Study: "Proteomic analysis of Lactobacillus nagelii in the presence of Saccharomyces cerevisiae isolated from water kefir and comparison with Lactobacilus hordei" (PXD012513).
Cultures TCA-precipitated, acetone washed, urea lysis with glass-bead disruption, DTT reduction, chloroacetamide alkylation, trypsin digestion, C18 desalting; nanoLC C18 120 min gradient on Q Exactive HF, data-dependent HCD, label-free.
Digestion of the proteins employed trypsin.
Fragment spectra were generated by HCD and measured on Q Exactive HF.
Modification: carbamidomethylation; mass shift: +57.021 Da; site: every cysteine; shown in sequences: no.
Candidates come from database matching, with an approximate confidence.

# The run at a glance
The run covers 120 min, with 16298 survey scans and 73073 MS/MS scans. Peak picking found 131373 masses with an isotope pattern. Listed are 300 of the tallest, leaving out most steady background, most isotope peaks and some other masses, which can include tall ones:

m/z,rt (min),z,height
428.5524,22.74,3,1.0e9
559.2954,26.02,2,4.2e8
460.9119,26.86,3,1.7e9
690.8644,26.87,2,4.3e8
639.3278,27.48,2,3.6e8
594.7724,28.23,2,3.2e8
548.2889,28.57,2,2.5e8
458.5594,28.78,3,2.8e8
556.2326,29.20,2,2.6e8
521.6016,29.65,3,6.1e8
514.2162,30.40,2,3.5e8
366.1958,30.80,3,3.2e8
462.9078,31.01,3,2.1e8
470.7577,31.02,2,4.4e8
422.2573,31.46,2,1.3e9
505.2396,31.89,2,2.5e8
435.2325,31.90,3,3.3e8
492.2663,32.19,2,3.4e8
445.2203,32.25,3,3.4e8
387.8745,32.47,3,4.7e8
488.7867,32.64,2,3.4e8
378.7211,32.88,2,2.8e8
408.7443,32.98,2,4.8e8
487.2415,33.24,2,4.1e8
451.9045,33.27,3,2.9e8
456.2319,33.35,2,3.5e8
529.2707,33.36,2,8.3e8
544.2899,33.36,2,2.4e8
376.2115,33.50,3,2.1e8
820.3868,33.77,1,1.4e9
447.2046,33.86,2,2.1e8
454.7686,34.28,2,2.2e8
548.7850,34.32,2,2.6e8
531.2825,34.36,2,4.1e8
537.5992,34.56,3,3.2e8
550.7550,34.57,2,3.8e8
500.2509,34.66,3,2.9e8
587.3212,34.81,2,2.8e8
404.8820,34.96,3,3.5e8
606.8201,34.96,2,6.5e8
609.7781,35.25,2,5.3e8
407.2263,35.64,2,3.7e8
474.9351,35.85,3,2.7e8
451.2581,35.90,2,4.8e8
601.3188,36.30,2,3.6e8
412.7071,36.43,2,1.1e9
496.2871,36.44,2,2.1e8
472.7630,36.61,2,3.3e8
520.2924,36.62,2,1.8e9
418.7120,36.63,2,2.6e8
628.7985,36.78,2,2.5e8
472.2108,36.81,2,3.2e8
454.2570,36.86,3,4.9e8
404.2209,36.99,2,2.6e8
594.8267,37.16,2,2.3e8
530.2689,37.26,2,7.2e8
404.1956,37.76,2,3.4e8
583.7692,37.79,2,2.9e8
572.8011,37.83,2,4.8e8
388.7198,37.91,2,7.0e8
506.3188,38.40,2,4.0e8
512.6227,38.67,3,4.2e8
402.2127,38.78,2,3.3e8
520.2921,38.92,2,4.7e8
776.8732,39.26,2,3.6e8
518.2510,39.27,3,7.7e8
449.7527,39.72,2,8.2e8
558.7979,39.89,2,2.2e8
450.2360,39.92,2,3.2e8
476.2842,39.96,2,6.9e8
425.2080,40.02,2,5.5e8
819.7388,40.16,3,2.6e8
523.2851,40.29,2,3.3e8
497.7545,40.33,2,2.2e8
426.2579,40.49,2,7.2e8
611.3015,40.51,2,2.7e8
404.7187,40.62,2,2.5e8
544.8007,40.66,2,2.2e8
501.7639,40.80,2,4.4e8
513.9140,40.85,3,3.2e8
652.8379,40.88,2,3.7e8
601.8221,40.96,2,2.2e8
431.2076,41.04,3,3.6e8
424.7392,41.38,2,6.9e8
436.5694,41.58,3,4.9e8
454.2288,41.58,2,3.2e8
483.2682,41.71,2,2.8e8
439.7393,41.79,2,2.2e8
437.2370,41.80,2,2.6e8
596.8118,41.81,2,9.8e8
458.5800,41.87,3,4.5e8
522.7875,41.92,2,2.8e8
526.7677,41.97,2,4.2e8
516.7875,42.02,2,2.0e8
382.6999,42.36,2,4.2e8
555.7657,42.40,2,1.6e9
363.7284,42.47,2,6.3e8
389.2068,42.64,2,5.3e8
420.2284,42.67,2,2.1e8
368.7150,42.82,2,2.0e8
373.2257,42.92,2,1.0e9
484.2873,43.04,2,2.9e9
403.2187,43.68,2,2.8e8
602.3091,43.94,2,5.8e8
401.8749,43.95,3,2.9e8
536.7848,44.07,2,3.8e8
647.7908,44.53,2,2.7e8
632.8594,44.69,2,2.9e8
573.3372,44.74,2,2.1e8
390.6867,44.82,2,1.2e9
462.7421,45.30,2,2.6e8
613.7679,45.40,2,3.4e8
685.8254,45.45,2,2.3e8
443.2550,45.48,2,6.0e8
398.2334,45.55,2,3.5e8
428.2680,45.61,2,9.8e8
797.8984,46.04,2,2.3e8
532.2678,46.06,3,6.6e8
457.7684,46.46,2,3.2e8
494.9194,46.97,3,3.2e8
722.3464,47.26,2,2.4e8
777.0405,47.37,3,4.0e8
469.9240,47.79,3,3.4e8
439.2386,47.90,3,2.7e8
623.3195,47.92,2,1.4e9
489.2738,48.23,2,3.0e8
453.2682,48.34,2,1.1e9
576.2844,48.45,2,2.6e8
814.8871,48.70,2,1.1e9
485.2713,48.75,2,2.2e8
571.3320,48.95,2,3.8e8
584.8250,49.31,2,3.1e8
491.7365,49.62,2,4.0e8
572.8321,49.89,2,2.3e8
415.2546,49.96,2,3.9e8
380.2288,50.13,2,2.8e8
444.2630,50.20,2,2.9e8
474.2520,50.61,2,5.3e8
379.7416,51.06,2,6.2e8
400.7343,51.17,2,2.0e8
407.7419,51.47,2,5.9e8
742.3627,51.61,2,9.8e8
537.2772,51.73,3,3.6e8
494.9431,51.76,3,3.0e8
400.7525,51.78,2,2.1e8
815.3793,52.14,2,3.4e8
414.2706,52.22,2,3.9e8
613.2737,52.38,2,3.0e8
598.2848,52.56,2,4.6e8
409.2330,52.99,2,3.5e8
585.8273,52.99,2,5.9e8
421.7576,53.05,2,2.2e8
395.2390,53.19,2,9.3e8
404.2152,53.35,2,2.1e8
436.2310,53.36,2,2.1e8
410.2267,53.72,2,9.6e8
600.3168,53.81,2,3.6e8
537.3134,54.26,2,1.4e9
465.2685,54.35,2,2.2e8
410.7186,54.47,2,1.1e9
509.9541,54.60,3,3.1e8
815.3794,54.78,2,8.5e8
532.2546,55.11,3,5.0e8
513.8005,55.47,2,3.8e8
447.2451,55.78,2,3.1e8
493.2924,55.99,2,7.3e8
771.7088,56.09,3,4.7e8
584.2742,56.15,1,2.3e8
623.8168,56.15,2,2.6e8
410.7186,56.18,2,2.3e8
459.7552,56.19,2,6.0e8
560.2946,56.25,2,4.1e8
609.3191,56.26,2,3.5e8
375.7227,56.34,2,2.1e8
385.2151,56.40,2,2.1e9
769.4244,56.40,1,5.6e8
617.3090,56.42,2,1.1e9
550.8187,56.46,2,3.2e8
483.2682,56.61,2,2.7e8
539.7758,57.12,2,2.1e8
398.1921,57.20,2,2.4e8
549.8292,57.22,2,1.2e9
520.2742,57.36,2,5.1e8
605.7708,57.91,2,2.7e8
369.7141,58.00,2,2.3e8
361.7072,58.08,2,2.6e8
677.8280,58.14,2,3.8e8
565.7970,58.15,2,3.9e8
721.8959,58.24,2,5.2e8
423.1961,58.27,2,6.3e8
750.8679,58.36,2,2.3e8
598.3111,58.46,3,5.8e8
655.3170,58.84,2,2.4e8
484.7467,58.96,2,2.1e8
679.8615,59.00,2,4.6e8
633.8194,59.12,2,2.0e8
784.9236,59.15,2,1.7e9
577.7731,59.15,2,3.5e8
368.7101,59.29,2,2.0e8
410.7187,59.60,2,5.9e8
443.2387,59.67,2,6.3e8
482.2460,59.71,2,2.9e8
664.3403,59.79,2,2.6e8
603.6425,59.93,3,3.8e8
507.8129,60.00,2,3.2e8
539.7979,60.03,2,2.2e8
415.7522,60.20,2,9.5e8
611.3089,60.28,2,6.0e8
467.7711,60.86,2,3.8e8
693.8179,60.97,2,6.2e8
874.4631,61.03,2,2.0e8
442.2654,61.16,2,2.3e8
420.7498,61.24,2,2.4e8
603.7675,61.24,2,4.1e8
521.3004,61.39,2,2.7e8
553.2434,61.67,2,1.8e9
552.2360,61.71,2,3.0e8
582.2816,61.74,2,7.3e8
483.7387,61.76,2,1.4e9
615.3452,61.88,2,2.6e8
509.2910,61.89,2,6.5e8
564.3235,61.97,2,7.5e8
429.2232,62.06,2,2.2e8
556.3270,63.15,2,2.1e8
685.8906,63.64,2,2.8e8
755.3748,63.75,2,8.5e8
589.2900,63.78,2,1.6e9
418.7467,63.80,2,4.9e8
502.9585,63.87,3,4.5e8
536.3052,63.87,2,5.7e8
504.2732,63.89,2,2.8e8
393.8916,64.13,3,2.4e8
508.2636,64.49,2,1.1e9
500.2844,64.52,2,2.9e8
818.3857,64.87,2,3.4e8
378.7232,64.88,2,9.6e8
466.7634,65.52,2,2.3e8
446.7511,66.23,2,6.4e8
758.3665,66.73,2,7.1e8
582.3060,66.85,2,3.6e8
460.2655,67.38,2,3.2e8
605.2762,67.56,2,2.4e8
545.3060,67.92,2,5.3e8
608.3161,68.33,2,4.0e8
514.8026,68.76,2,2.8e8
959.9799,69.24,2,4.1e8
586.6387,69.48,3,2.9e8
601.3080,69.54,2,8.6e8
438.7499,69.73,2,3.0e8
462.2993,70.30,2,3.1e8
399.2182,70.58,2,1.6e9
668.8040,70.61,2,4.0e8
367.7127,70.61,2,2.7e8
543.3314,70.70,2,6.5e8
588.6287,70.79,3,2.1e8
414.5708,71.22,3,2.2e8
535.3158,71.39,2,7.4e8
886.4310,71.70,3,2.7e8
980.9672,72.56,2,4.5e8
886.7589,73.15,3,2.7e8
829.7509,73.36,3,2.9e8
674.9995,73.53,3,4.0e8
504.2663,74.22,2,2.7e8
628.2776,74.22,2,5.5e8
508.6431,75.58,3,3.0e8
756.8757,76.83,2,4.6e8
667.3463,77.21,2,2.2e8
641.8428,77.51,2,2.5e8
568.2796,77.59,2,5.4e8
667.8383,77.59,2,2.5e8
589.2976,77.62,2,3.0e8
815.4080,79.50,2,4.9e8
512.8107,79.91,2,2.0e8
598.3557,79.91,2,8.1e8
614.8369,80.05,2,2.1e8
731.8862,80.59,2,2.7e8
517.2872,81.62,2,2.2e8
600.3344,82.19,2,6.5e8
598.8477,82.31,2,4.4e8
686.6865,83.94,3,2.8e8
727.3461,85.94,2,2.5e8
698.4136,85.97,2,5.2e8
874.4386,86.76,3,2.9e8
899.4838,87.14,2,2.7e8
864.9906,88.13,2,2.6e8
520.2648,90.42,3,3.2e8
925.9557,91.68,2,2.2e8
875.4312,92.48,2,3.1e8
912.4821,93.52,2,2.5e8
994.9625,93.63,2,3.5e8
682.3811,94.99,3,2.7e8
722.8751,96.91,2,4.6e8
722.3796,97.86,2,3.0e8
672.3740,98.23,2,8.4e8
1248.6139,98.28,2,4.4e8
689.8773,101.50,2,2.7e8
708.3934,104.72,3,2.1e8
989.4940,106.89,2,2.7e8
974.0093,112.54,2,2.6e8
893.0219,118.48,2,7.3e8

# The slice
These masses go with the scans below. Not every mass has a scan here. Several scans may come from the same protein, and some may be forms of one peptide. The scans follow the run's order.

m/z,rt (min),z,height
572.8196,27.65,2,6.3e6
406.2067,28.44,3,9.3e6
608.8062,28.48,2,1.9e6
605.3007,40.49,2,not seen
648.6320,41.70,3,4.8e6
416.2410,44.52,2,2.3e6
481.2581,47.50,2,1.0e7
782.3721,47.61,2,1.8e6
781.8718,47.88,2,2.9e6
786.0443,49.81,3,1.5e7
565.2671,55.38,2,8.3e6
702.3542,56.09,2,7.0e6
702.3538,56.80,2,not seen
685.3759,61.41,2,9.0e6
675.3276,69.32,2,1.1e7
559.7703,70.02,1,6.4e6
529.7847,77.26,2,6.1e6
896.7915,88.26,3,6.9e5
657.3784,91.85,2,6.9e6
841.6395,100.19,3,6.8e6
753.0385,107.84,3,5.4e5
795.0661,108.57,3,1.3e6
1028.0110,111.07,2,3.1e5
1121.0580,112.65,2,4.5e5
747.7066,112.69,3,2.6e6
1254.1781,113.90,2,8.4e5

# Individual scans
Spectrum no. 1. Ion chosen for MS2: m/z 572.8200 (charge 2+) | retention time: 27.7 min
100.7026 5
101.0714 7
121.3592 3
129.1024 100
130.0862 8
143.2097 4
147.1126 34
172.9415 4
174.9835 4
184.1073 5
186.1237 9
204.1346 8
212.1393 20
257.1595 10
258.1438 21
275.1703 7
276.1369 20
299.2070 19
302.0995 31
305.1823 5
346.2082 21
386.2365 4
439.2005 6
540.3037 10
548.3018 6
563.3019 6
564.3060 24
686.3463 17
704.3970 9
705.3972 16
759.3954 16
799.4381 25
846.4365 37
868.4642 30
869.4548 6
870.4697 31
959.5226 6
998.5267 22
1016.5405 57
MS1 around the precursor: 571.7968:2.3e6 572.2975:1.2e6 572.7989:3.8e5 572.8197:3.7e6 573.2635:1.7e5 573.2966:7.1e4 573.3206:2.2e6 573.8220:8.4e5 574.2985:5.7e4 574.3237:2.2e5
Peak assignments: 147.1126 is y1 +K; 275.1703 is y2 +Q; 346.2082 is y3 +A; 759.3954 is y7; 846.4365 is y8 +S; 959.5226 is y9 +I; 1016.5405 is y10 +G; 186.1237 is b2 +KG; 299.2070 is b3 +I; 386.2365 is b4 +S; 686.3463 is b7 +GEN; 799.4381 is b8 +I; 870.4697 is b9 +A; 998.5267 is b10 +Q; 129.1024 is y1-H2O; 130.0862 is y1-NH3; 257.1595 is y2-H2O; 258.1438 is y2-NH3; 564.3060 is precursor-NH3^2+; 101.0714 is immonium Q
Top candidate: KGISGENIAQK
Estimated confidence: 0.99
Source protein: 3-hydroxy-3-methylglutaryl coenzyme A reductase (BSQ49_02330, A0A3Q8CY33, Liquorilactobacillus hordei)
Apparently also in the isolation window: M[Oxidation]KYGVTAATGK (2+, m/z 571.80): 204.1346 is y2; 276.1369 is b2; 305.1823 is y3; 439.2005 is b3; 548.3018 is y6; 704.3970 is y8

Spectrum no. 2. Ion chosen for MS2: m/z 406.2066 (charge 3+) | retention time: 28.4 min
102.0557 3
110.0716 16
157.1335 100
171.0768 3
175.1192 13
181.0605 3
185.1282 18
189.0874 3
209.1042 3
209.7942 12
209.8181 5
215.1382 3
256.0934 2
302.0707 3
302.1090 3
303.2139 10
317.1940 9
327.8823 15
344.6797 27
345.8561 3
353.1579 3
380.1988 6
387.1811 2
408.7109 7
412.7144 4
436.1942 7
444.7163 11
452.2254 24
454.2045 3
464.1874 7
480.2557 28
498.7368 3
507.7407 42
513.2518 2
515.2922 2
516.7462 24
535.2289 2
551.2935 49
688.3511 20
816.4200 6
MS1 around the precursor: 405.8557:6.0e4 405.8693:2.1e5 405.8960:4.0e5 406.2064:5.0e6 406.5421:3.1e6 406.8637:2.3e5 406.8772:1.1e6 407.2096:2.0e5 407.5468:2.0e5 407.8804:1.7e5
Peak assignments: 175.1192 is y1 +R; 317.1940 is y3 +AA; 480.2557 is y4 +Y; 551.2935 is y5 +A; 688.3511 is y6 +H; 344.6797 is y6^2+; 380.1988 is y7^2+ +A; 408.7109 is y8^2+ +G; 452.2254 is y9^2+ +S; 516.7462 is y10^2+ +E; 185.1282 is b2 +AI; 507.7407 is y10-H2O^2+; 157.1335 is a2; 209.1042 is int AH; 353.1579 is int SGAH; 102.0557 is immonium E; 110.0716 is immonium H
Top candidate: AIESGAHAYAAR
Estimated confidence: 0.99
Source protein: 3-hydroxy-3-methylglutaryl coenzyme A reductase (BSQ49_02330, A0A3Q8CY33, Liquorilactobacillus hordei)

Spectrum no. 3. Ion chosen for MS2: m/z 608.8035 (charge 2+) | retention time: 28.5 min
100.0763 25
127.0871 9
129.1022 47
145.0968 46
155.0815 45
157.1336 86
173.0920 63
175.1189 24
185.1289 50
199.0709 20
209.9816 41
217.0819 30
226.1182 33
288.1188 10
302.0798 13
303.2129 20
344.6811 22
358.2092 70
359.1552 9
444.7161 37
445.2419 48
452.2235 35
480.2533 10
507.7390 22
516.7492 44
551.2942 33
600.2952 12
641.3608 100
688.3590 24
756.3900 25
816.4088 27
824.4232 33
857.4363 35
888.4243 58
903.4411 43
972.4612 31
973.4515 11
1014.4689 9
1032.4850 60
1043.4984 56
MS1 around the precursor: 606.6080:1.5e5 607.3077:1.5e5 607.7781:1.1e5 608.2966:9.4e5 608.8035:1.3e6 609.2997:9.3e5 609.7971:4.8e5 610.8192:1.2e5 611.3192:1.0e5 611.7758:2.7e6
The same neutral mass as scan 2, at another charge and at about the same time. Shared peaks include that scan's b2, y1, y4, y5, y6, y6^2+, y9^2+ and y10^2+.
Peak assignments: 175.1189 is y1 +R; 480.2533 is y4 +YAA; 551.2942 is y5 +A; 688.3590 is y6 +H; 344.6811 is y6^2+; 816.4088 is y8 +GA; 903.4411 is y9 +S; 452.2235 is y9^2+; 1032.4850 is y10 +E; 516.7492 is y10^2+; 185.1289 is b2 +AI; 1014.4689 is y10-H2O; 507.7390 is y10-H2O^2+; 157.1336 is a2; 600.2952 is precursor-NH3^2+
Top candidate: AIESGAHAYAAR
Estimated confidence: 0.90
Source protein: 3-hydroxy-3-methylglutaryl coenzyme A reductase (BSQ49_02330, A0A3Q8CY33, Liquorilactobacillus hordei)

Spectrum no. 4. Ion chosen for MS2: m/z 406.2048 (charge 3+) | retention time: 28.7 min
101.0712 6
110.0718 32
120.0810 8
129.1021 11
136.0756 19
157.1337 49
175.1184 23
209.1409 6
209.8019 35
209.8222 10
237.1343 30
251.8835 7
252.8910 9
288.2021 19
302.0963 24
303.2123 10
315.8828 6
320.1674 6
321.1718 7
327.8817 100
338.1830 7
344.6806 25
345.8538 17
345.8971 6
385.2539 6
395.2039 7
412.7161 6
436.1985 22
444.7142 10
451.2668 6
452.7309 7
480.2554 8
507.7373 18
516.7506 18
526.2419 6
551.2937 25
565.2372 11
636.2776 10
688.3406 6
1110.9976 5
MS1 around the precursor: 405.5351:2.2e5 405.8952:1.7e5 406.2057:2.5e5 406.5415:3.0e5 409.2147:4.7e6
The same neutral mass as scan 3, in a different charge state and at about the same time. Recurring here: that scan's y1, y4, y5, y6^2+ and y10^2+.
Peak assignments: 175.1184 is y1 +R; 480.2554 is y4 +YAA; 551.2937 is y5 +A; 688.3406 is y6 +H; 344.6806 is y6^2+; 516.7506 is y10^2+; 507.7373 is y10-H2O^2+; 157.1337 is a2; 110.0718 is immonium H; 136.0756 is immonium Y
Top candidate: AIESGAHAYAAR
Estimated confidence: 0.90
Source protein: 3-hydroxy-3-methylglutaryl coenzyme A reductase (BSQ49_02330, A0A3Q8CY33, Liquorilactobacillus hordei)

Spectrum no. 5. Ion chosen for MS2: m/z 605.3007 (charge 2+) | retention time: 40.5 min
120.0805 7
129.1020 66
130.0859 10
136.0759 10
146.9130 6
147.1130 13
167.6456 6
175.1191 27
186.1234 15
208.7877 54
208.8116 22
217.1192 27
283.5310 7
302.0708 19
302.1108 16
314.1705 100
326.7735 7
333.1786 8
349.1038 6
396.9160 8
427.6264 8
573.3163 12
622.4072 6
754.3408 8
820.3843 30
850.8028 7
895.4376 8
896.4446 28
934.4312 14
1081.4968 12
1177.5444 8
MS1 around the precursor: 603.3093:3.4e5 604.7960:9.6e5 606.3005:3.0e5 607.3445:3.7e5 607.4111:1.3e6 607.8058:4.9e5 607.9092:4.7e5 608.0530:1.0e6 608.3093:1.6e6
Peak assignments: 147.1130 is y1 +K; 333.1786 is y3 +GE; 820.3843 is y7; 1081.4968 is y9 +FN; 129.1020 is y1-H2O; 130.0859 is y1-NH3; 120.0805 is immonium F
Top candidate: KFNPNFEGEK
Estimated confidence: 0.99
Source protein: Magnesium-transporting ATPase (BSQ49_00790, A0A3S6QRV6, Liquorilactobacillus hordei)

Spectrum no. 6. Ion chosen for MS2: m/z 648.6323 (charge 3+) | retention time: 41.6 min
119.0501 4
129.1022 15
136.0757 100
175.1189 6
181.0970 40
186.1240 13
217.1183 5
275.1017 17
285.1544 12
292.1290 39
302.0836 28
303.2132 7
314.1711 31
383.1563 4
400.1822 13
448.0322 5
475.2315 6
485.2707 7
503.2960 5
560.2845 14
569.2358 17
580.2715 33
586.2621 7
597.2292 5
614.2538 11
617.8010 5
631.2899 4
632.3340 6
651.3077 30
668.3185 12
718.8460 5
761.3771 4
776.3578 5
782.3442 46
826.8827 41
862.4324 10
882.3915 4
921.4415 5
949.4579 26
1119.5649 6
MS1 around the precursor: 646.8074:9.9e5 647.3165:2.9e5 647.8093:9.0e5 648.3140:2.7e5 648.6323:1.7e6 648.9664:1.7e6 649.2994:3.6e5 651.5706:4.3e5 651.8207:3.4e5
Peak assignments: 175.1189 is y1 +R; 303.2132 is y2 +K; 503.2960 is y4 +AE; 632.3340 is y5 +E; 761.3771 is y6 +E; 862.4324 is y7 +T; 949.4579 is y8 +S; 475.2315 is y8^2+; 1119.5649 is y10 +GL; 560.2845 is y10^2+; 617.8010 is y11^2+ +D; 668.3185 is y12^2+ +T; 718.8460 is y13^2+ +T; 776.3578 is y14^2+ +D; 826.8827 is y15^2+ +T; 292.1290 is b2 +YQ; 882.3915 is y16-NH3^2+; 275.1017 is b2-NH3; 136.0757 is immonium Y
Top candidate: YQTDTTDGLSTEEAEKR
Estimated confidence: 0.99
Source protein: Magnesium-transporting ATPase (BSQ49_00790, A0A3S6QRV6, Liquorilactobacillus hordei)

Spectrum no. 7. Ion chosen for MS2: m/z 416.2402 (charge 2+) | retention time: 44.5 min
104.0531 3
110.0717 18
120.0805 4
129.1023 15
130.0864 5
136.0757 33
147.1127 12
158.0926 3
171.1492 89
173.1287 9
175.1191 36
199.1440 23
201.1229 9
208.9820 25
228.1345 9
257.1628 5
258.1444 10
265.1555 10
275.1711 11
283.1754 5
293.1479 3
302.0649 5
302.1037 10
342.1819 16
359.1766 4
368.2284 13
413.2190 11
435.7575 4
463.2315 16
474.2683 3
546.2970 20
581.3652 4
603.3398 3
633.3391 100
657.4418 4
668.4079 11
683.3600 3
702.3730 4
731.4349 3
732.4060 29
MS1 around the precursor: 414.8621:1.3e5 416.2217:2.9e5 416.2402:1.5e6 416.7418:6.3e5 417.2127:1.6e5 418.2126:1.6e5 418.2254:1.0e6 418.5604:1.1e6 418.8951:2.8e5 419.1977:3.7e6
Peak assignments: 147.1127 is y1 +K; 275.1711 is y2 +Q; 463.2315 is y4 +GM; 633.3391 is y6 +GL; 732.4060 is y7 +V; 199.1440 is b2 +VV; 129.1023 is y1-H2O; 130.0864 is y1-NH3; 257.1628 is y2-H2O; 258.1444 is y2-NH3; 171.1492 is a2; 228.1345 is int GLG; 359.1766 is int GLGM; 104.0531 is immonium M
Top candidate: VVGLGMQK
Estimated confidence: 0.99
Source protein: Magnesium-transporting ATPase (BSQ49_00790, A0A3S6QRV6, Liquorilactobacillus hordei)

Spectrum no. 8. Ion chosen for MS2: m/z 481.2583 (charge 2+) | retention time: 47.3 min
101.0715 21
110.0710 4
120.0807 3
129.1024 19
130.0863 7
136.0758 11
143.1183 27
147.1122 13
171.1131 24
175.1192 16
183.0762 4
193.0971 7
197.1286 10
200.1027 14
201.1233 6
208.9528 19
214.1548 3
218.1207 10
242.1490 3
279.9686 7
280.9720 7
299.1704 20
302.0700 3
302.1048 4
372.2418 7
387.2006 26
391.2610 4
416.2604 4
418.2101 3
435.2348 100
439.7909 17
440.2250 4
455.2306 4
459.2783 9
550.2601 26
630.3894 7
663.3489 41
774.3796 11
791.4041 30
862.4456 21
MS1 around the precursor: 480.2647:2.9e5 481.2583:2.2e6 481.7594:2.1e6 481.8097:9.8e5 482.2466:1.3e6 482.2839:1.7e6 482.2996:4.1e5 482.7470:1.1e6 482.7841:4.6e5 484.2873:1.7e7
Peak assignments: 175.1192 is y1 +R; 435.2348 is y3 +PY; 550.2601 is y4 +D; 663.3489 is y5 +L; 791.4041 is y6 +Q; 862.4456 is y7 +A; 171.1131 is b2 +VA; 299.1704 is b3 +Q; 418.2101 is y3-NH3; 774.3796 is y6-NH3; 387.2006 is y6-H2O^2+; 143.1183 is a2; 200.1027 is int AQ; 214.1548 is int QL-CO; 242.1490 is int QL; 101.0715 is immonium Q; 136.0758 is immonium Y
Top candidate: VAQLDPYR
Estimated confidence: 0.99
Source protein: 3-hydroxy-3-methylglutaryl coenzyme A reductase (BSQ49_02330, A0A3Q8CY33, Liquorilactobacillus hordei)

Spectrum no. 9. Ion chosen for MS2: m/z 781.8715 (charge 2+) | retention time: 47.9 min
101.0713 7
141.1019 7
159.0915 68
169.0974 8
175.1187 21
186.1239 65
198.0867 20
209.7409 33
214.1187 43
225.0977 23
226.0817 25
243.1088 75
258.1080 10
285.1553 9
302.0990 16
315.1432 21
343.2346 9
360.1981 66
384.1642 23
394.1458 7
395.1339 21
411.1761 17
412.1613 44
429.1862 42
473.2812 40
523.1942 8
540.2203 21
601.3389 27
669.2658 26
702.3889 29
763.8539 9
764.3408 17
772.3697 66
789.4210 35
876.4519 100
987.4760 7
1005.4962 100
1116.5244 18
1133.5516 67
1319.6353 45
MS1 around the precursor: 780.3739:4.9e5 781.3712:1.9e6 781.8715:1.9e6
Peak assignments: 175.1187 is y1 +R; 360.1981 is y3 +GQ; 473.2812 is y4 +L; 601.3389 is y5 +Q; 702.3889 is y6 +T; 789.4210 is y7 +S; 876.4519 is y8 +S; 1005.4962 is y9 +E; 1133.5516 is y10 +Q; 1319.6353 is y11 +W; 243.1088 is b2 +QN; 429.1862 is b3 +W; 987.4760 is y9-H2O; 1116.5244 is y10-NH3; 225.0977 is b2-H2O; 226.0817 is b2-NH3; 411.1761 is b3-H2O; 412.1613 is b3-NH3; 540.2203 is b4-NH3; 669.2658 is b5-NH3; 101.0713 is a1; 772.3697 is precursor-H2O^2+; 258.1080 is int QE; 315.1432 is int WQ; 159.0915 is immonium W
Top candidate: QNWQESSTQLGQR as its M+1 isotope
Estimated confidence: 0.99
Source protein: Magnesium-transporting ATPase (BSQ49_00790, A0A3S6QRV6, Liquorilactobacillus hordei)

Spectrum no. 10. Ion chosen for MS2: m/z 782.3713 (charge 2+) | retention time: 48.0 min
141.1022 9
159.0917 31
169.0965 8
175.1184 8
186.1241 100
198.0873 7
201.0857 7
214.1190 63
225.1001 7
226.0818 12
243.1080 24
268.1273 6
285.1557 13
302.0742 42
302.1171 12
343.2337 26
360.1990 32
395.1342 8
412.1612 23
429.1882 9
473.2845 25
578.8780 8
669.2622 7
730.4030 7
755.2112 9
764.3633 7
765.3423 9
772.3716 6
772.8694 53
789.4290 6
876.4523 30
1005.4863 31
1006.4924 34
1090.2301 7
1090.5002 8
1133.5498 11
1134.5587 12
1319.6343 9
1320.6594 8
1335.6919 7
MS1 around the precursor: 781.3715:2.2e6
Peak assignments: 175.1184 is y1 +R; 360.1990 is y3 +GQ; 473.2845 is y4 +L; 789.4290 is y7 +STQ; 876.4523 is y8 +S; 1005.4863 is y9 +E; 1133.5498 is y10 +Q; 1319.6343 is y11 +W; 243.1080 is b2 +QN; 429.1882 is b3 +W; 225.1001 is b2-H2O; 226.0818 is b2-NH3; 412.1612 is b3-NH3; 669.2622 is b5-NH3; 772.3716 is precursor-H2O^2+; 772.8694 is precursor-NH3^2+; 159.0917 is immonium W; 1006.4924 is y9 13C; 1134.5587 is y10 13C
Top candidate: QNWQESSTQLGQR as its M+2 isotope
Estimated confidence: 0.99
Source protein: Magnesium-transporting ATPase (BSQ49_00790, A0A3S6QRV6, Liquorilactobacillus hordei)

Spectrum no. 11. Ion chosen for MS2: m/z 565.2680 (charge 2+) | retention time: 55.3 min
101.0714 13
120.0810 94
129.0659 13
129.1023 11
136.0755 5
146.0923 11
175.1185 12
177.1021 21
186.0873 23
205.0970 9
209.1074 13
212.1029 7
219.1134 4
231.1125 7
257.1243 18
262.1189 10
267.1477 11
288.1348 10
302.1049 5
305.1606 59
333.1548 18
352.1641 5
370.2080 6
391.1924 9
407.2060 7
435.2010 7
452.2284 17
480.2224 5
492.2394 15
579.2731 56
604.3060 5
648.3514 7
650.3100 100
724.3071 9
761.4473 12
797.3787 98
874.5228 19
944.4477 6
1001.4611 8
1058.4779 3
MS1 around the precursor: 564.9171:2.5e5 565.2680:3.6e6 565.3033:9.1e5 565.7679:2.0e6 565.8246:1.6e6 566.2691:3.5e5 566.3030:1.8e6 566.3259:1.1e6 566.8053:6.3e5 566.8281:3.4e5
Peak assignments: 175.1185 is y1 +R; 391.1924 is y3 +SE; 492.2394 is y4 +T; 579.2731 is y5 +S; 650.3100 is y6 +A; 797.3787 is y7 +F; 944.4477 is y8 +F; 1001.4611 is y9 +G; 1058.4779 is y10 +G; 129.0659 is b2 +AG; 186.0873 is b3 +G; 333.1548 is b4 +F; 480.2224 is b5 +F; 101.0714 is a2; 305.1606 is a4; 452.2284 is a5; 177.1021 is int GF-CO; 205.0970 is int GF; 219.1134 is int FA; 262.1189 is int GGF; 352.1641 is int GFF; 120.0810 is immonium F
Top candidate: AGGFFASTSER
Estimated confidence: 0.99
Source protein: 3-hydroxy-3-methylglutaryl coenzyme A reductase (BSQ49_02330, A0A3Q8CY33, Liquorilactobacillus hordei)

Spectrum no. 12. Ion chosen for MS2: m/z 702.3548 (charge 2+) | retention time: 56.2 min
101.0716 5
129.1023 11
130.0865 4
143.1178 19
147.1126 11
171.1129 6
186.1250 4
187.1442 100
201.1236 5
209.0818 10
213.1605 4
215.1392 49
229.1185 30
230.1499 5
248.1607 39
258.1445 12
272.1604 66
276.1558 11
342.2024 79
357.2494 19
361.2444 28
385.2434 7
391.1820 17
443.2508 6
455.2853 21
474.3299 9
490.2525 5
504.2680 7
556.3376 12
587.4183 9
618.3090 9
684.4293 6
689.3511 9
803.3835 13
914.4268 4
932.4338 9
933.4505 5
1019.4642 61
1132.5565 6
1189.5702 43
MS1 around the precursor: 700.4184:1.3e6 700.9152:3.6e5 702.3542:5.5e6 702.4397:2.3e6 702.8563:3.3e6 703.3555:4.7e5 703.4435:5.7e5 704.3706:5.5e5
Peak assignments: 147.1126 is y1 +K; 276.1558 is y2 +E; 391.1820 is y3 +D; 504.2680 is y4 +I; 618.3090 is y5 +N; 689.3511 is y6 +A; 803.3835 is y7 +N; 932.4338 is y8 +E; 1019.4642 is y9 +S; 1132.5565 is y10 +I; 1189.5702 is y11 +G; 215.1392 is b2 +TL; 272.1604 is b3 +G; 385.2434 is b4 +I; 129.1023 is y1-H2O; 130.0865 is y1-NH3; 258.1445 is y2-H2O; 914.4268 is y8-H2O; 187.1442 is a2; 357.2494 is a4; 143.1178 is int LG-CO; 171.1129 is int LG; 201.1236 is int IS; 229.1185 is int ID
Top candidate: TLGISENANIDEK
Estimated confidence: 0.99
Source protein: protein-serine/threonine phosphatase (BSQ49_07645, A0A3Q8CKI1, Liquorilactobacillus hordei)

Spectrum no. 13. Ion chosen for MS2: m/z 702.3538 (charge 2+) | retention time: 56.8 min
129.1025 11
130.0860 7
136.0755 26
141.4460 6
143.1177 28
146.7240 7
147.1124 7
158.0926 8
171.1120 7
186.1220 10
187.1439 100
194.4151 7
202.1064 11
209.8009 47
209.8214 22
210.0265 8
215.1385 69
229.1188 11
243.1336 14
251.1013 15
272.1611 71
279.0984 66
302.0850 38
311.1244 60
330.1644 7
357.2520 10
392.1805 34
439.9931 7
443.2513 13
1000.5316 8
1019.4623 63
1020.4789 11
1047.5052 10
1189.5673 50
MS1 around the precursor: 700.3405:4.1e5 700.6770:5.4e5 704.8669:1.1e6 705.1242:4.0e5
The same precursor as scan 12. Recurring here: that scan's b2, b3, y1, y9 and y11.
Peak assignments: 147.1124 is y1 +K; 1019.4623 is y9; 1189.5673 is y11 +GI; 215.1385 is b2 +TL; 272.1611 is b3 +G; 129.1025 is y1-H2O; 130.0860 is y1-NH3; 187.1439 is a2; 143.1177 is int LG-CO; 171.1120 is int LG; 229.1188 is int ID; 330.1644 is int ISE
Top candidate: TLGISENANIDEK
Estimated confidence: 0.90
Source protein: protein-serine/threonine phosphatase (BSQ49_07645, A0A3Q8CKI1, Liquorilactobacillus hordei)

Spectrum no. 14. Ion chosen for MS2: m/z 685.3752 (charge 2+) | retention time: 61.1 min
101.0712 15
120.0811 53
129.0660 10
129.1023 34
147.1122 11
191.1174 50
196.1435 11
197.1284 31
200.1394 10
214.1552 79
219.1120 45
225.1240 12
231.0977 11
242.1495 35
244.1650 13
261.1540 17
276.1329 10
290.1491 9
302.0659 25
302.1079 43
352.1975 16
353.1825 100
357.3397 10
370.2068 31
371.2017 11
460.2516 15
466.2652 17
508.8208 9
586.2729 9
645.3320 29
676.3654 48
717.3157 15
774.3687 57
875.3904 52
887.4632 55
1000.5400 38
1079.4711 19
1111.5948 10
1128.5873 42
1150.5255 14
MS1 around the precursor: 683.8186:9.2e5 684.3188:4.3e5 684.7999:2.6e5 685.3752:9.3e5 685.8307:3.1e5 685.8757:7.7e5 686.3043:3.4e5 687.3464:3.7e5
Peak assignments: 147.1122 is y1 +K; 261.1540 is y2 +N; 460.2516 is y4 +AQ; 645.3320 is y6 +NA; 774.3687 is y7 +E; 887.4632 is y8 +L; 1000.5400 is y9 +I; 1128.5873 is y10 +Q; 242.1495 is b2 +QI; 370.2068 is b3 +Q; 129.1023 is y1-H2O; 371.2017 is y3-H2O; 1111.5948 is y10-NH3; 225.1240 is b2-NH3; 352.1975 is b3-H2O; 353.1825 is b3-NH3; 466.2652 is b4-NH3; 101.0712 is a1; 214.1552 is a2; 676.3654 is precursor-H2O^2+
Top candidate: QIQILENAAQNK
Estimated confidence: 0.99
Source protein: 3-hydroxy-3-methylglutaryl coenzyme A reductase (BSQ49_02330, A0A3Q8CY33, Liquorilactobacillus hordei)

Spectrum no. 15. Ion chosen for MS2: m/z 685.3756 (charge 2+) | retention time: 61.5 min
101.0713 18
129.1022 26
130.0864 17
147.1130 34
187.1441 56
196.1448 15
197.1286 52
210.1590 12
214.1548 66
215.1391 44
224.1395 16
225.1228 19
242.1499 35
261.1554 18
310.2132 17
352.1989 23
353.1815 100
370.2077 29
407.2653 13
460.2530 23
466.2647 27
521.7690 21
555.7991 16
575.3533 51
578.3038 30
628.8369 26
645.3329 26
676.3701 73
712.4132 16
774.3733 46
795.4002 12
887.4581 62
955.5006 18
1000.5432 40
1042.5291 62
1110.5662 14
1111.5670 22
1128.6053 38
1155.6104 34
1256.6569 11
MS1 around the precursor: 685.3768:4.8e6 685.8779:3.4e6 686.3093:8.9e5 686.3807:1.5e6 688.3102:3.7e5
Same precursor as scan 14 and at about the same time. Recurring here: that scan's y1, y2, y4, y6, y7, y8, y9 and y10.
Peak assignments: 147.1130 is y1 +K; 261.1554 is y2 +N; 460.2530 is y4 +AQ; 645.3329 is y6 +NA; 774.3733 is y7 +E; 887.4581 is y8 +L; 1000.5432 is y9 +I; 1128.6053 is y10 +Q; 242.1499 is b2 +QI; 370.2077 is b3 +Q; 129.1022 is y1-H2O; 130.0864 is y1-NH3; 1111.5670 is y10-NH3; 555.7991 is y10-H2O^2+; 224.1395 is b2-H2O; 225.1228 is b2-NH3; 352.1989 is b3-H2O; 353.1815 is b3-NH3; 466.2647 is b4-NH3; 101.0713 is a1; 214.1548 is a2; 676.3701 is precursor-H2O^2+
Top candidate: QIQILENAAQNK
Estimated confidence: 0.99
Source protein: 3-hydroxy-3-methylglutaryl coenzyme A reductase (BSQ49_02330, A0A3Q8CY33, Liquorilactobacillus hordei)

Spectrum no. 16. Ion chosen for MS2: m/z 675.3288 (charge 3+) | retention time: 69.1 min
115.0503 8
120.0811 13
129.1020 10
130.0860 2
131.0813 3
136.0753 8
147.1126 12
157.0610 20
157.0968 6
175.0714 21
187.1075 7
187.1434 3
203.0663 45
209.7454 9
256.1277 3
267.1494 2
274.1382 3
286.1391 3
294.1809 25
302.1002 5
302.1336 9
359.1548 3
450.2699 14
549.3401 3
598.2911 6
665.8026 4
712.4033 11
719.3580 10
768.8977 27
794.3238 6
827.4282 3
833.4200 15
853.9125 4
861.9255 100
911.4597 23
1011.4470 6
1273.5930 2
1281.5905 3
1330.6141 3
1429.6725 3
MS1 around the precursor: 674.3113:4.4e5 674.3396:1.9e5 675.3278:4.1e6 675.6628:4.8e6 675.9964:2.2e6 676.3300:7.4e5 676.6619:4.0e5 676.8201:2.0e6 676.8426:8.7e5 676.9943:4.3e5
Peak assignments: 147.1126 is y1 +K; 294.1809 is y2 +F; 450.2699 is y4 +GV; 549.3401 is y5 +V; 712.4033 is y6 +Y; 827.4282 is y7 +D; 719.3580 is y12^2+; 768.8977 is y13^2+ +V; 833.4200 is y14^2+ +E; 861.9255 is y15^2+ +G; 911.4597 is y16^2+ +V; 203.0663 is b2 +SD; 302.1336 is b3 +V; 359.1548 is b4 +G; 129.1020 is y1-H2O; 130.0860 is y1-NH3; 175.0714 is a2; 274.1382 is a3; 157.0968 is int VG; 286.1391 is int VGE; 120.0811 is immonium F; 136.0753 is immonium Y
Top candidate: SDVGEVRPNNEDYVGVFK
Estimated confidence: 0.99
Source protein: protein-serine/threonine phosphatase (BSQ49_07645, A0A3Q8CKI1, Liquorilactobacillus hordei)

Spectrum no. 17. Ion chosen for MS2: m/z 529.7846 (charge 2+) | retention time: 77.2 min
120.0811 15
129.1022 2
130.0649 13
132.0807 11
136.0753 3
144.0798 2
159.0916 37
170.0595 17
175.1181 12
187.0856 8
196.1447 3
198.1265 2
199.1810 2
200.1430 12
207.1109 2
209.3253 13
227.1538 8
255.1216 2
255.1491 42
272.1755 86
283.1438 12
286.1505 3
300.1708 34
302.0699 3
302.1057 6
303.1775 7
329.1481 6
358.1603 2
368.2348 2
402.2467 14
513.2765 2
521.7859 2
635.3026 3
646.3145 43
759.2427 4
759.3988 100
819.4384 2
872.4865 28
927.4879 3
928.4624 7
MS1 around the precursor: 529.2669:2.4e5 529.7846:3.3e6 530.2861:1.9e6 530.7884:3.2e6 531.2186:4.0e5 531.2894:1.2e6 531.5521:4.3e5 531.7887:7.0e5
Peak assignments: 175.1181 is y1 +R; 303.1775 is y2 +Q; 402.2467 is y3 +V; 646.3145 is y5 +DE; 759.3988 is y6 +I; 872.4865 is y7 +L; 300.1708 is b2 +WL; 286.1505 is y2-NH3; 513.2765 is y4-H2O; 272.1755 is a2; 358.1603 is int IDE; 159.0916 is immonium W
Top candidate: WLIDEVQR
Estimated confidence: 0.99
Source protein: protein-serine/threonine phosphatase (BSQ49_07645, A0A3Q8CKI1, Liquorilactobacillus hordei)

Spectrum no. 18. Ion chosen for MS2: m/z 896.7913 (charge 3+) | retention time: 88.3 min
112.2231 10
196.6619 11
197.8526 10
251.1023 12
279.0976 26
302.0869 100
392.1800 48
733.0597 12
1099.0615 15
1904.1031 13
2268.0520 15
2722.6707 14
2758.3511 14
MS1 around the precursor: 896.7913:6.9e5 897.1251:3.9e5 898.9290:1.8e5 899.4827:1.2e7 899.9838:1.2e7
Peak assignments: 1099.0615 is y22^2+; 279.0976 is b2 +DY; 392.1800 is b3 +I; 251.1023 is a2
Top candidate: DYIVPM[Oxidation]VTEEPSVVAASSHGASIIAK as its M+1 isotope
Estimated confidence: 0.60
Source protein: 3-hydroxy-3-methylglutaryl coenzyme A reductase (BSQ49_02330, A0A3Q8CY33, Liquorilactobacillus hordei), if the peptide is right

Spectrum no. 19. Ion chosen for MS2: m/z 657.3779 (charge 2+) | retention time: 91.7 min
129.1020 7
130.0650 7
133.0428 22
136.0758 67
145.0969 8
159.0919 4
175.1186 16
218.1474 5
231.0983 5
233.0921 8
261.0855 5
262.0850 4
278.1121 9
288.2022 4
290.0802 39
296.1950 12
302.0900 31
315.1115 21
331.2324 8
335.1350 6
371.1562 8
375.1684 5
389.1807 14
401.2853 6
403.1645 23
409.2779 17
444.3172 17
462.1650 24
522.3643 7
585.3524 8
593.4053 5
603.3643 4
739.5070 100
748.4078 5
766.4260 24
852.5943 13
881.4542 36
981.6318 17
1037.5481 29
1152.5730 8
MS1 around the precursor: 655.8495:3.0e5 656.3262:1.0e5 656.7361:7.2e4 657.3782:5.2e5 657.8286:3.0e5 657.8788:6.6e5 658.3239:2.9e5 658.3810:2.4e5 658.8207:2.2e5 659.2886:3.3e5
Peak assignments: 218.1474 is y2 +AK; 331.2324 is y3 +L; 444.3172 is y4 +L; 739.5070 is y7 +PVV; 852.5943 is y8 +I; 981.6318 is y9 +E; 462.1650 is b4; 129.1020 is y1-H2O; 315.1115 is b3-H2O; 145.0969 is a2; 296.1950 is int PVV; 403.1645 is int CEI; 409.2779 is int IPVV; 522.3643 is int PVVLL; 593.4053 is int PVVLLA; 133.0428 is immonium C(cam)
Top candidate: ATCEIPVVLLAK
Estimated confidence: 0.99
Source protein: 3-hydroxy-3-methylglutaryl coenzyme A reductase (BSQ49_02330, A0A3Q8CY33, Liquorilactobacillus hordei)

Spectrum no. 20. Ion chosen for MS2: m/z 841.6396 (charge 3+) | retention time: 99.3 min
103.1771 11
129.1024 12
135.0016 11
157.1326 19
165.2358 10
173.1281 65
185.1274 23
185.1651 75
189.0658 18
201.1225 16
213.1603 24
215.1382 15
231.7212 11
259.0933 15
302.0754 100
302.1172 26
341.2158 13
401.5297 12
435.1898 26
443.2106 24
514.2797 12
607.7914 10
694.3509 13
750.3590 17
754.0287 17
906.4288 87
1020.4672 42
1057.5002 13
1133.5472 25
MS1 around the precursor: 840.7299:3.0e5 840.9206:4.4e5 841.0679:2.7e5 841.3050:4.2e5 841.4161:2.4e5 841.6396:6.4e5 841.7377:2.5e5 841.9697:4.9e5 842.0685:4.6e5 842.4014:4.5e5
Peak assignments: none
Top candidate: unknown

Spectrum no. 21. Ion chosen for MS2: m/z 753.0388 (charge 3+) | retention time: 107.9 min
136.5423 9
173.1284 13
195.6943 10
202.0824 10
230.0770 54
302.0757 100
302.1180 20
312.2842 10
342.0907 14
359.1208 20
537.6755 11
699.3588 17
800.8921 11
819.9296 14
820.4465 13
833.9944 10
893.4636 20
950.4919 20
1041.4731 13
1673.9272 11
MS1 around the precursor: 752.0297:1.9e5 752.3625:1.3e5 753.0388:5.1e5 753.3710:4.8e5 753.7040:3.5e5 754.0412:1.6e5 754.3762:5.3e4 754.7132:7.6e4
Peak assignments: 699.3588 is y12^2+; 819.9296 is y14^2+ +QI; 893.4636 is y15^2+ +M[Oxidation]; 230.0770 is b2 +DN; 359.1208 is b3 +E; 342.0907 is b3-NH3; 202.0824 is a2
Top candidate: DNELM[Oxidation]QITEDHSLVNELLK
Estimated confidence: 0.90
Source protein: protein-serine/threonine phosphatase (BSQ49_07645, A0A3Q8CKI1, Liquorilactobacillus hordei)

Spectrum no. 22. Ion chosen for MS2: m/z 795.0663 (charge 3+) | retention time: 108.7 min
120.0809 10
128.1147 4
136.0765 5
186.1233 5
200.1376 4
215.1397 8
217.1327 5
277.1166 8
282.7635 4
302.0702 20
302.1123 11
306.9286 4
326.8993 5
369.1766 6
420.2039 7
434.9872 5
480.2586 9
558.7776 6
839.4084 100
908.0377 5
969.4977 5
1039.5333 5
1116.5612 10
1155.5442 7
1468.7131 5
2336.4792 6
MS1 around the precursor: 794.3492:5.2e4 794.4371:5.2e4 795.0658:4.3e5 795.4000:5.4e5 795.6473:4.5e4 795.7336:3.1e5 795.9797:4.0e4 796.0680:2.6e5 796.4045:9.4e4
Peak assignments: 480.2586 is y4; 839.4084 is y7 +PFD; 420.2039 is y7^2+; 1039.5333 is y9 +SL; 215.1397 is b2 +IT; 1116.5612 is b10; 186.1233 is int GK; 120.0809 is immonium F
Top candidate: ITGKDPEVFEIDSLPFDSAFR
Estimated confidence: 0.90
Source protein: Magnesium-transporting ATPase (BSQ49_00790, A0A3S6QRV6, Liquorilactobacillus hordei)

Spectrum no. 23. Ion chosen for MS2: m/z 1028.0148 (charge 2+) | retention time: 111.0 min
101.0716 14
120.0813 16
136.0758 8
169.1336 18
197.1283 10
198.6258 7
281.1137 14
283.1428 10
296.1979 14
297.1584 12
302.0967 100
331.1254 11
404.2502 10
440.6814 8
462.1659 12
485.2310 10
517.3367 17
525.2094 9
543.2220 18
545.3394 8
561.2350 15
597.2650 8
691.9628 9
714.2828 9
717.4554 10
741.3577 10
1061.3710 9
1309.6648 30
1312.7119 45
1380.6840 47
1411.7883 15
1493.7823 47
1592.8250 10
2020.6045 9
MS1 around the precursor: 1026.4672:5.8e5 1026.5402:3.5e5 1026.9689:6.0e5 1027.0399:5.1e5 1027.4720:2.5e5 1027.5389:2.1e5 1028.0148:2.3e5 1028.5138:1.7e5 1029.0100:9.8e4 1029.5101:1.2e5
Peak assignments: 404.2502 is y4; 517.3367 is y5 +L; 717.4554 is y7 +TV; 1309.6648 is y12; 1380.6840 is y13 +A; 1493.7823 is y14 +L; 331.1254 is b4; 462.1659 is b5 +M; 561.2350 is b6 +V; 543.2220 is b6-H2O; 302.0967 is int ADD; 120.0813 is immonium F
Top candidate: GSADMVLADDNFTTVLSAVK as its M+1 isotope
Estimated confidence: 0.90
Source protein: Magnesium-transporting ATPase (BSQ49_00790, A0A3S6QRV6, Liquorilactobacillus hordei)

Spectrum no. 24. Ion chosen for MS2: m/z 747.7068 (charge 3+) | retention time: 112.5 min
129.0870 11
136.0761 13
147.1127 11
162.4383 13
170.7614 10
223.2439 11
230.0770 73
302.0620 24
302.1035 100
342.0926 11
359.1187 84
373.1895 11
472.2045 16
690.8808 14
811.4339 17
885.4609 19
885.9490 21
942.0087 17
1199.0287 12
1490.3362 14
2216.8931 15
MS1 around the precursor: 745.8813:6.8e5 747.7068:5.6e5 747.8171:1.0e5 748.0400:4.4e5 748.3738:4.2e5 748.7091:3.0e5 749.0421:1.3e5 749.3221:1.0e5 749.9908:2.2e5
Relative to scan 21, this peptide measures about 16.00 Da lighter. Recurring here: that scan's b2 and b3. Shifted by that mass, divided by the ion's charge: scan 21's y15^2+ to 885.4609.
Peak assignments: 147.1127 is y1 +K; 885.4609 is y15^2+; 942.0087 is y16^2+ +L; 230.0770 is b2 +DN; 359.1187 is b3 +E; 472.2045 is b4 +L; 811.4339 is y14-NH3^2+; 342.0926 is b3-NH3; 373.1895 is int LMQ
Top candidate: DNELMQITEDHSLVNELLK
Estimated confidence: 0.60
Source protein: protein-serine/threonine phosphatase (BSQ49_07645, A0A3Q8CKI1, Liquorilactobacillus hordei), if the peptide is right

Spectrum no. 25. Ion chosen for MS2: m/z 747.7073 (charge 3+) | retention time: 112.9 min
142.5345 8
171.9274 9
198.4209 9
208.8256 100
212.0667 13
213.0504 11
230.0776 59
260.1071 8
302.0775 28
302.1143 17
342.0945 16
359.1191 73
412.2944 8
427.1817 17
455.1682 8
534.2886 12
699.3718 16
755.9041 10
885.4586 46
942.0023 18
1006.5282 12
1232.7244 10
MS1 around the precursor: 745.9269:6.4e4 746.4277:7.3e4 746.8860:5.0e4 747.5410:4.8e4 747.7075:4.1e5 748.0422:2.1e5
Against scan 21, this peptide measures about 15.99 Da lighter. The peaks in common include that scan's b2, b3 and y12^2+. Shifted by that mass, divided by the ion's charge: that scan's y15^2+ to 885.4586.
Peak assignments: 699.3718 is y12^2+; 755.9041 is y13^2+ +I; 885.4586 is y15^2+ +MQ; 942.0023 is y16^2+ +L; 1006.5282 is y17^2+ +E; 230.0776 is b2 +DN; 359.1191 is b3 +E; 212.0667 is b2-H2O; 213.0504 is b2-NH3; 342.0945 is b3-NH3; 455.1682 is b4-NH3; 260.1071 is int MQ
Top candidate: DNELMQITEDHSLVNELLK
Estimated confidence: 0.90
Source protein: protein-serine/threonine phosphatase (BSQ49_07645, A0A3Q8CKI1, Liquorilactobacillus hordei)

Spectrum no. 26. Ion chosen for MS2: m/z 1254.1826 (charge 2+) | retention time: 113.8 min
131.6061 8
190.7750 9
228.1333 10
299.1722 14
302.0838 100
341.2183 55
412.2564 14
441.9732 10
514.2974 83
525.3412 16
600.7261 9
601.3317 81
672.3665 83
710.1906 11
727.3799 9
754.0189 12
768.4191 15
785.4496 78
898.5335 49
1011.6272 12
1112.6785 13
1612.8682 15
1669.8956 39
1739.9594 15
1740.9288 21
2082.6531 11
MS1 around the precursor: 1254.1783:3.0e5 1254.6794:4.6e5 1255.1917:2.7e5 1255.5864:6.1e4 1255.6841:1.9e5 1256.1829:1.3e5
Peak assignments: 514.2974 is y4; 601.3317 is y5 +S; 672.3665 is y6 +A; 785.4496 is y7 +L; 898.5335 is y8 +L; 1011.6272 is y9 +L; 1112.6785 is y10 +T; 341.2183 is b3 +LIN; 525.3412 is b5 +LA; 768.4191 is b7 +NE; 228.1333 is int IN; 299.1722 is int NLA; 412.2564 is int INLA
Top candidate: LINLANEAGGNDNVTLLLASPLER
Estimated confidence: 0.90
Source protein: protein-serine/threonine phosphatase (BSQ49_07645, A0A3Q8CKI1, Liquorilactobacillus hordei)

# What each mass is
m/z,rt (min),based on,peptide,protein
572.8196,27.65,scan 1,KGISGENIAQK,3-hydroxy-3-methylglutaryl coenzyme A reductase (A0A3Q8CY33)
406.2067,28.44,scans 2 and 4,AIESGAHAYAAR,3-hydroxy-3-methylglutaryl coenzyme A reductase (A0A3Q8CY33)
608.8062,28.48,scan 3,AIESGAHAYAAR,3-hydroxy-3-methylglutaryl coenzyme A reductase (A0A3Q8CY33)
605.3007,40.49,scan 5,KFNPNFEGEK,Magnesium-transporting ATPase (A0A3S6QRV6)
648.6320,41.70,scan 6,YQTDTTDGLSTEEAEKR,Magnesium-transporting ATPase (A0A3S6QRV6)
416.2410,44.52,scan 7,VVGLGMQK,Magnesium-transporting ATPase (A0A3S6QRV6)
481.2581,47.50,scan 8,VAQLDPYR,3-hydroxy-3-methylglutaryl coenzyme A reductase (A0A3Q8CY33)
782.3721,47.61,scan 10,QNWQESSTQLGQR as its M+2 isotope,Magnesium-transporting ATPase (A0A3S6QRV6)
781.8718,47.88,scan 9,QNWQESSTQLGQR as its M+1 isotope,Magnesium-transporting ATPase (A0A3S6QRV6)
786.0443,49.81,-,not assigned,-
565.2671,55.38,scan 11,AGGFFASTSER,3-hydroxy-3-methylglutaryl coenzyme A reductase (A0A3Q8CY33)
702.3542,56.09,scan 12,TLGISENANIDEK,protein-serine/threonine phosphatase (A0A3Q8CKI1)
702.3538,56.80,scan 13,TLGISENANIDEK,protein-serine/threonine phosphatase (A0A3Q8CKI1)
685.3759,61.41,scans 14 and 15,QIQILENAAQNK,3-hydroxy-3-methylglutaryl coenzyme A reductase (A0A3Q8CY33)
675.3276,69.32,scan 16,SDVGEVRPNNEDYVGVFK,protein-serine/threonine phosphatase (A0A3Q8CKI1)
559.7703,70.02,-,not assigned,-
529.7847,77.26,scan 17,WLIDEVQR,protein-serine/threonine phosphatase (A0A3Q8CKI1)
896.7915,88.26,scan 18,DYIVPM[Oxidation]VTEEPSVVAASSHGASIIAK as its M+1 isotope (uncertain),"3-hydroxy-3-methylglutaryl coenzyme A reductase (A0A3Q8CY33), if the peptide is right"
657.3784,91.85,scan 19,ATCEIPVVLLAK,3-hydroxy-3-methylglutaryl coenzyme A reductase (A0A3Q8CY33)
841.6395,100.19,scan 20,not assigned,-
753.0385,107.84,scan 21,DNELM[Oxidation]QITEDHSLVNELLK,protein-serine/threonine phosphatase (A0A3Q8CKI1)
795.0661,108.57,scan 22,ITGKDPEVFEIDSLPFDSAFR,Magnesium-transporting ATPase (A0A3S6QRV6)
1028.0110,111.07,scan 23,GSADMVLADDNFTTVLSAVK as its M+1 isotope,Magnesium-transporting ATPase (A0A3S6QRV6)
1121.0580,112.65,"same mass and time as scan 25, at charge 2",DNELMQITEDHSLVNELLK,protein-serine/threonine phosphatase (A0A3Q8CKI1)
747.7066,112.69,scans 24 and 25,DNELMQITEDHSLVNELLK,protein-serine/threonine phosphatase (A0A3Q8CKI1)
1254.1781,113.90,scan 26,LINLANEAGGNDNVTLLLASPLER,protein-serine/threonine phosphatase (A0A3Q8CKI1)

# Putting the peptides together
- Scans 1, 2, 3, 4, 8, 11, 14, 15 and 19: 6 peptides of 3-hydroxy-3-methylglutaryl coenzyme A reductase (BSQ49_02330, A0A3Q8CY33, Liquorilactobacillus hordei). These scans cover residues 29-40, 96-106, 217-239, 246-253 and 278-289 of its 425 residues. Scan 18 may belong here too.
- Scans 5, 6, 7, 9, 10, 22 and 23: 6 peptides of Magnesium-transporting ATPase (BSQ49_00790, A0A3S6QRV6, Liquorilactobacillus hordei). These scans cover residues 26-55, 441-461, 490-499, 515-522 and 673-692 of its 913 residues.
- Scans 12, 13, 16, 17, 21, 25 and 26: 5 peptides of protein-serine/threonine phosphatase (BSQ49_07645, A0A3Q8CKI1, Liquorilactobacillus hordei). These scans cover residues 7-24, 73-80, 127-145, 166-178 and 221-244 of its 248 residues. Scan 24 may belong here too.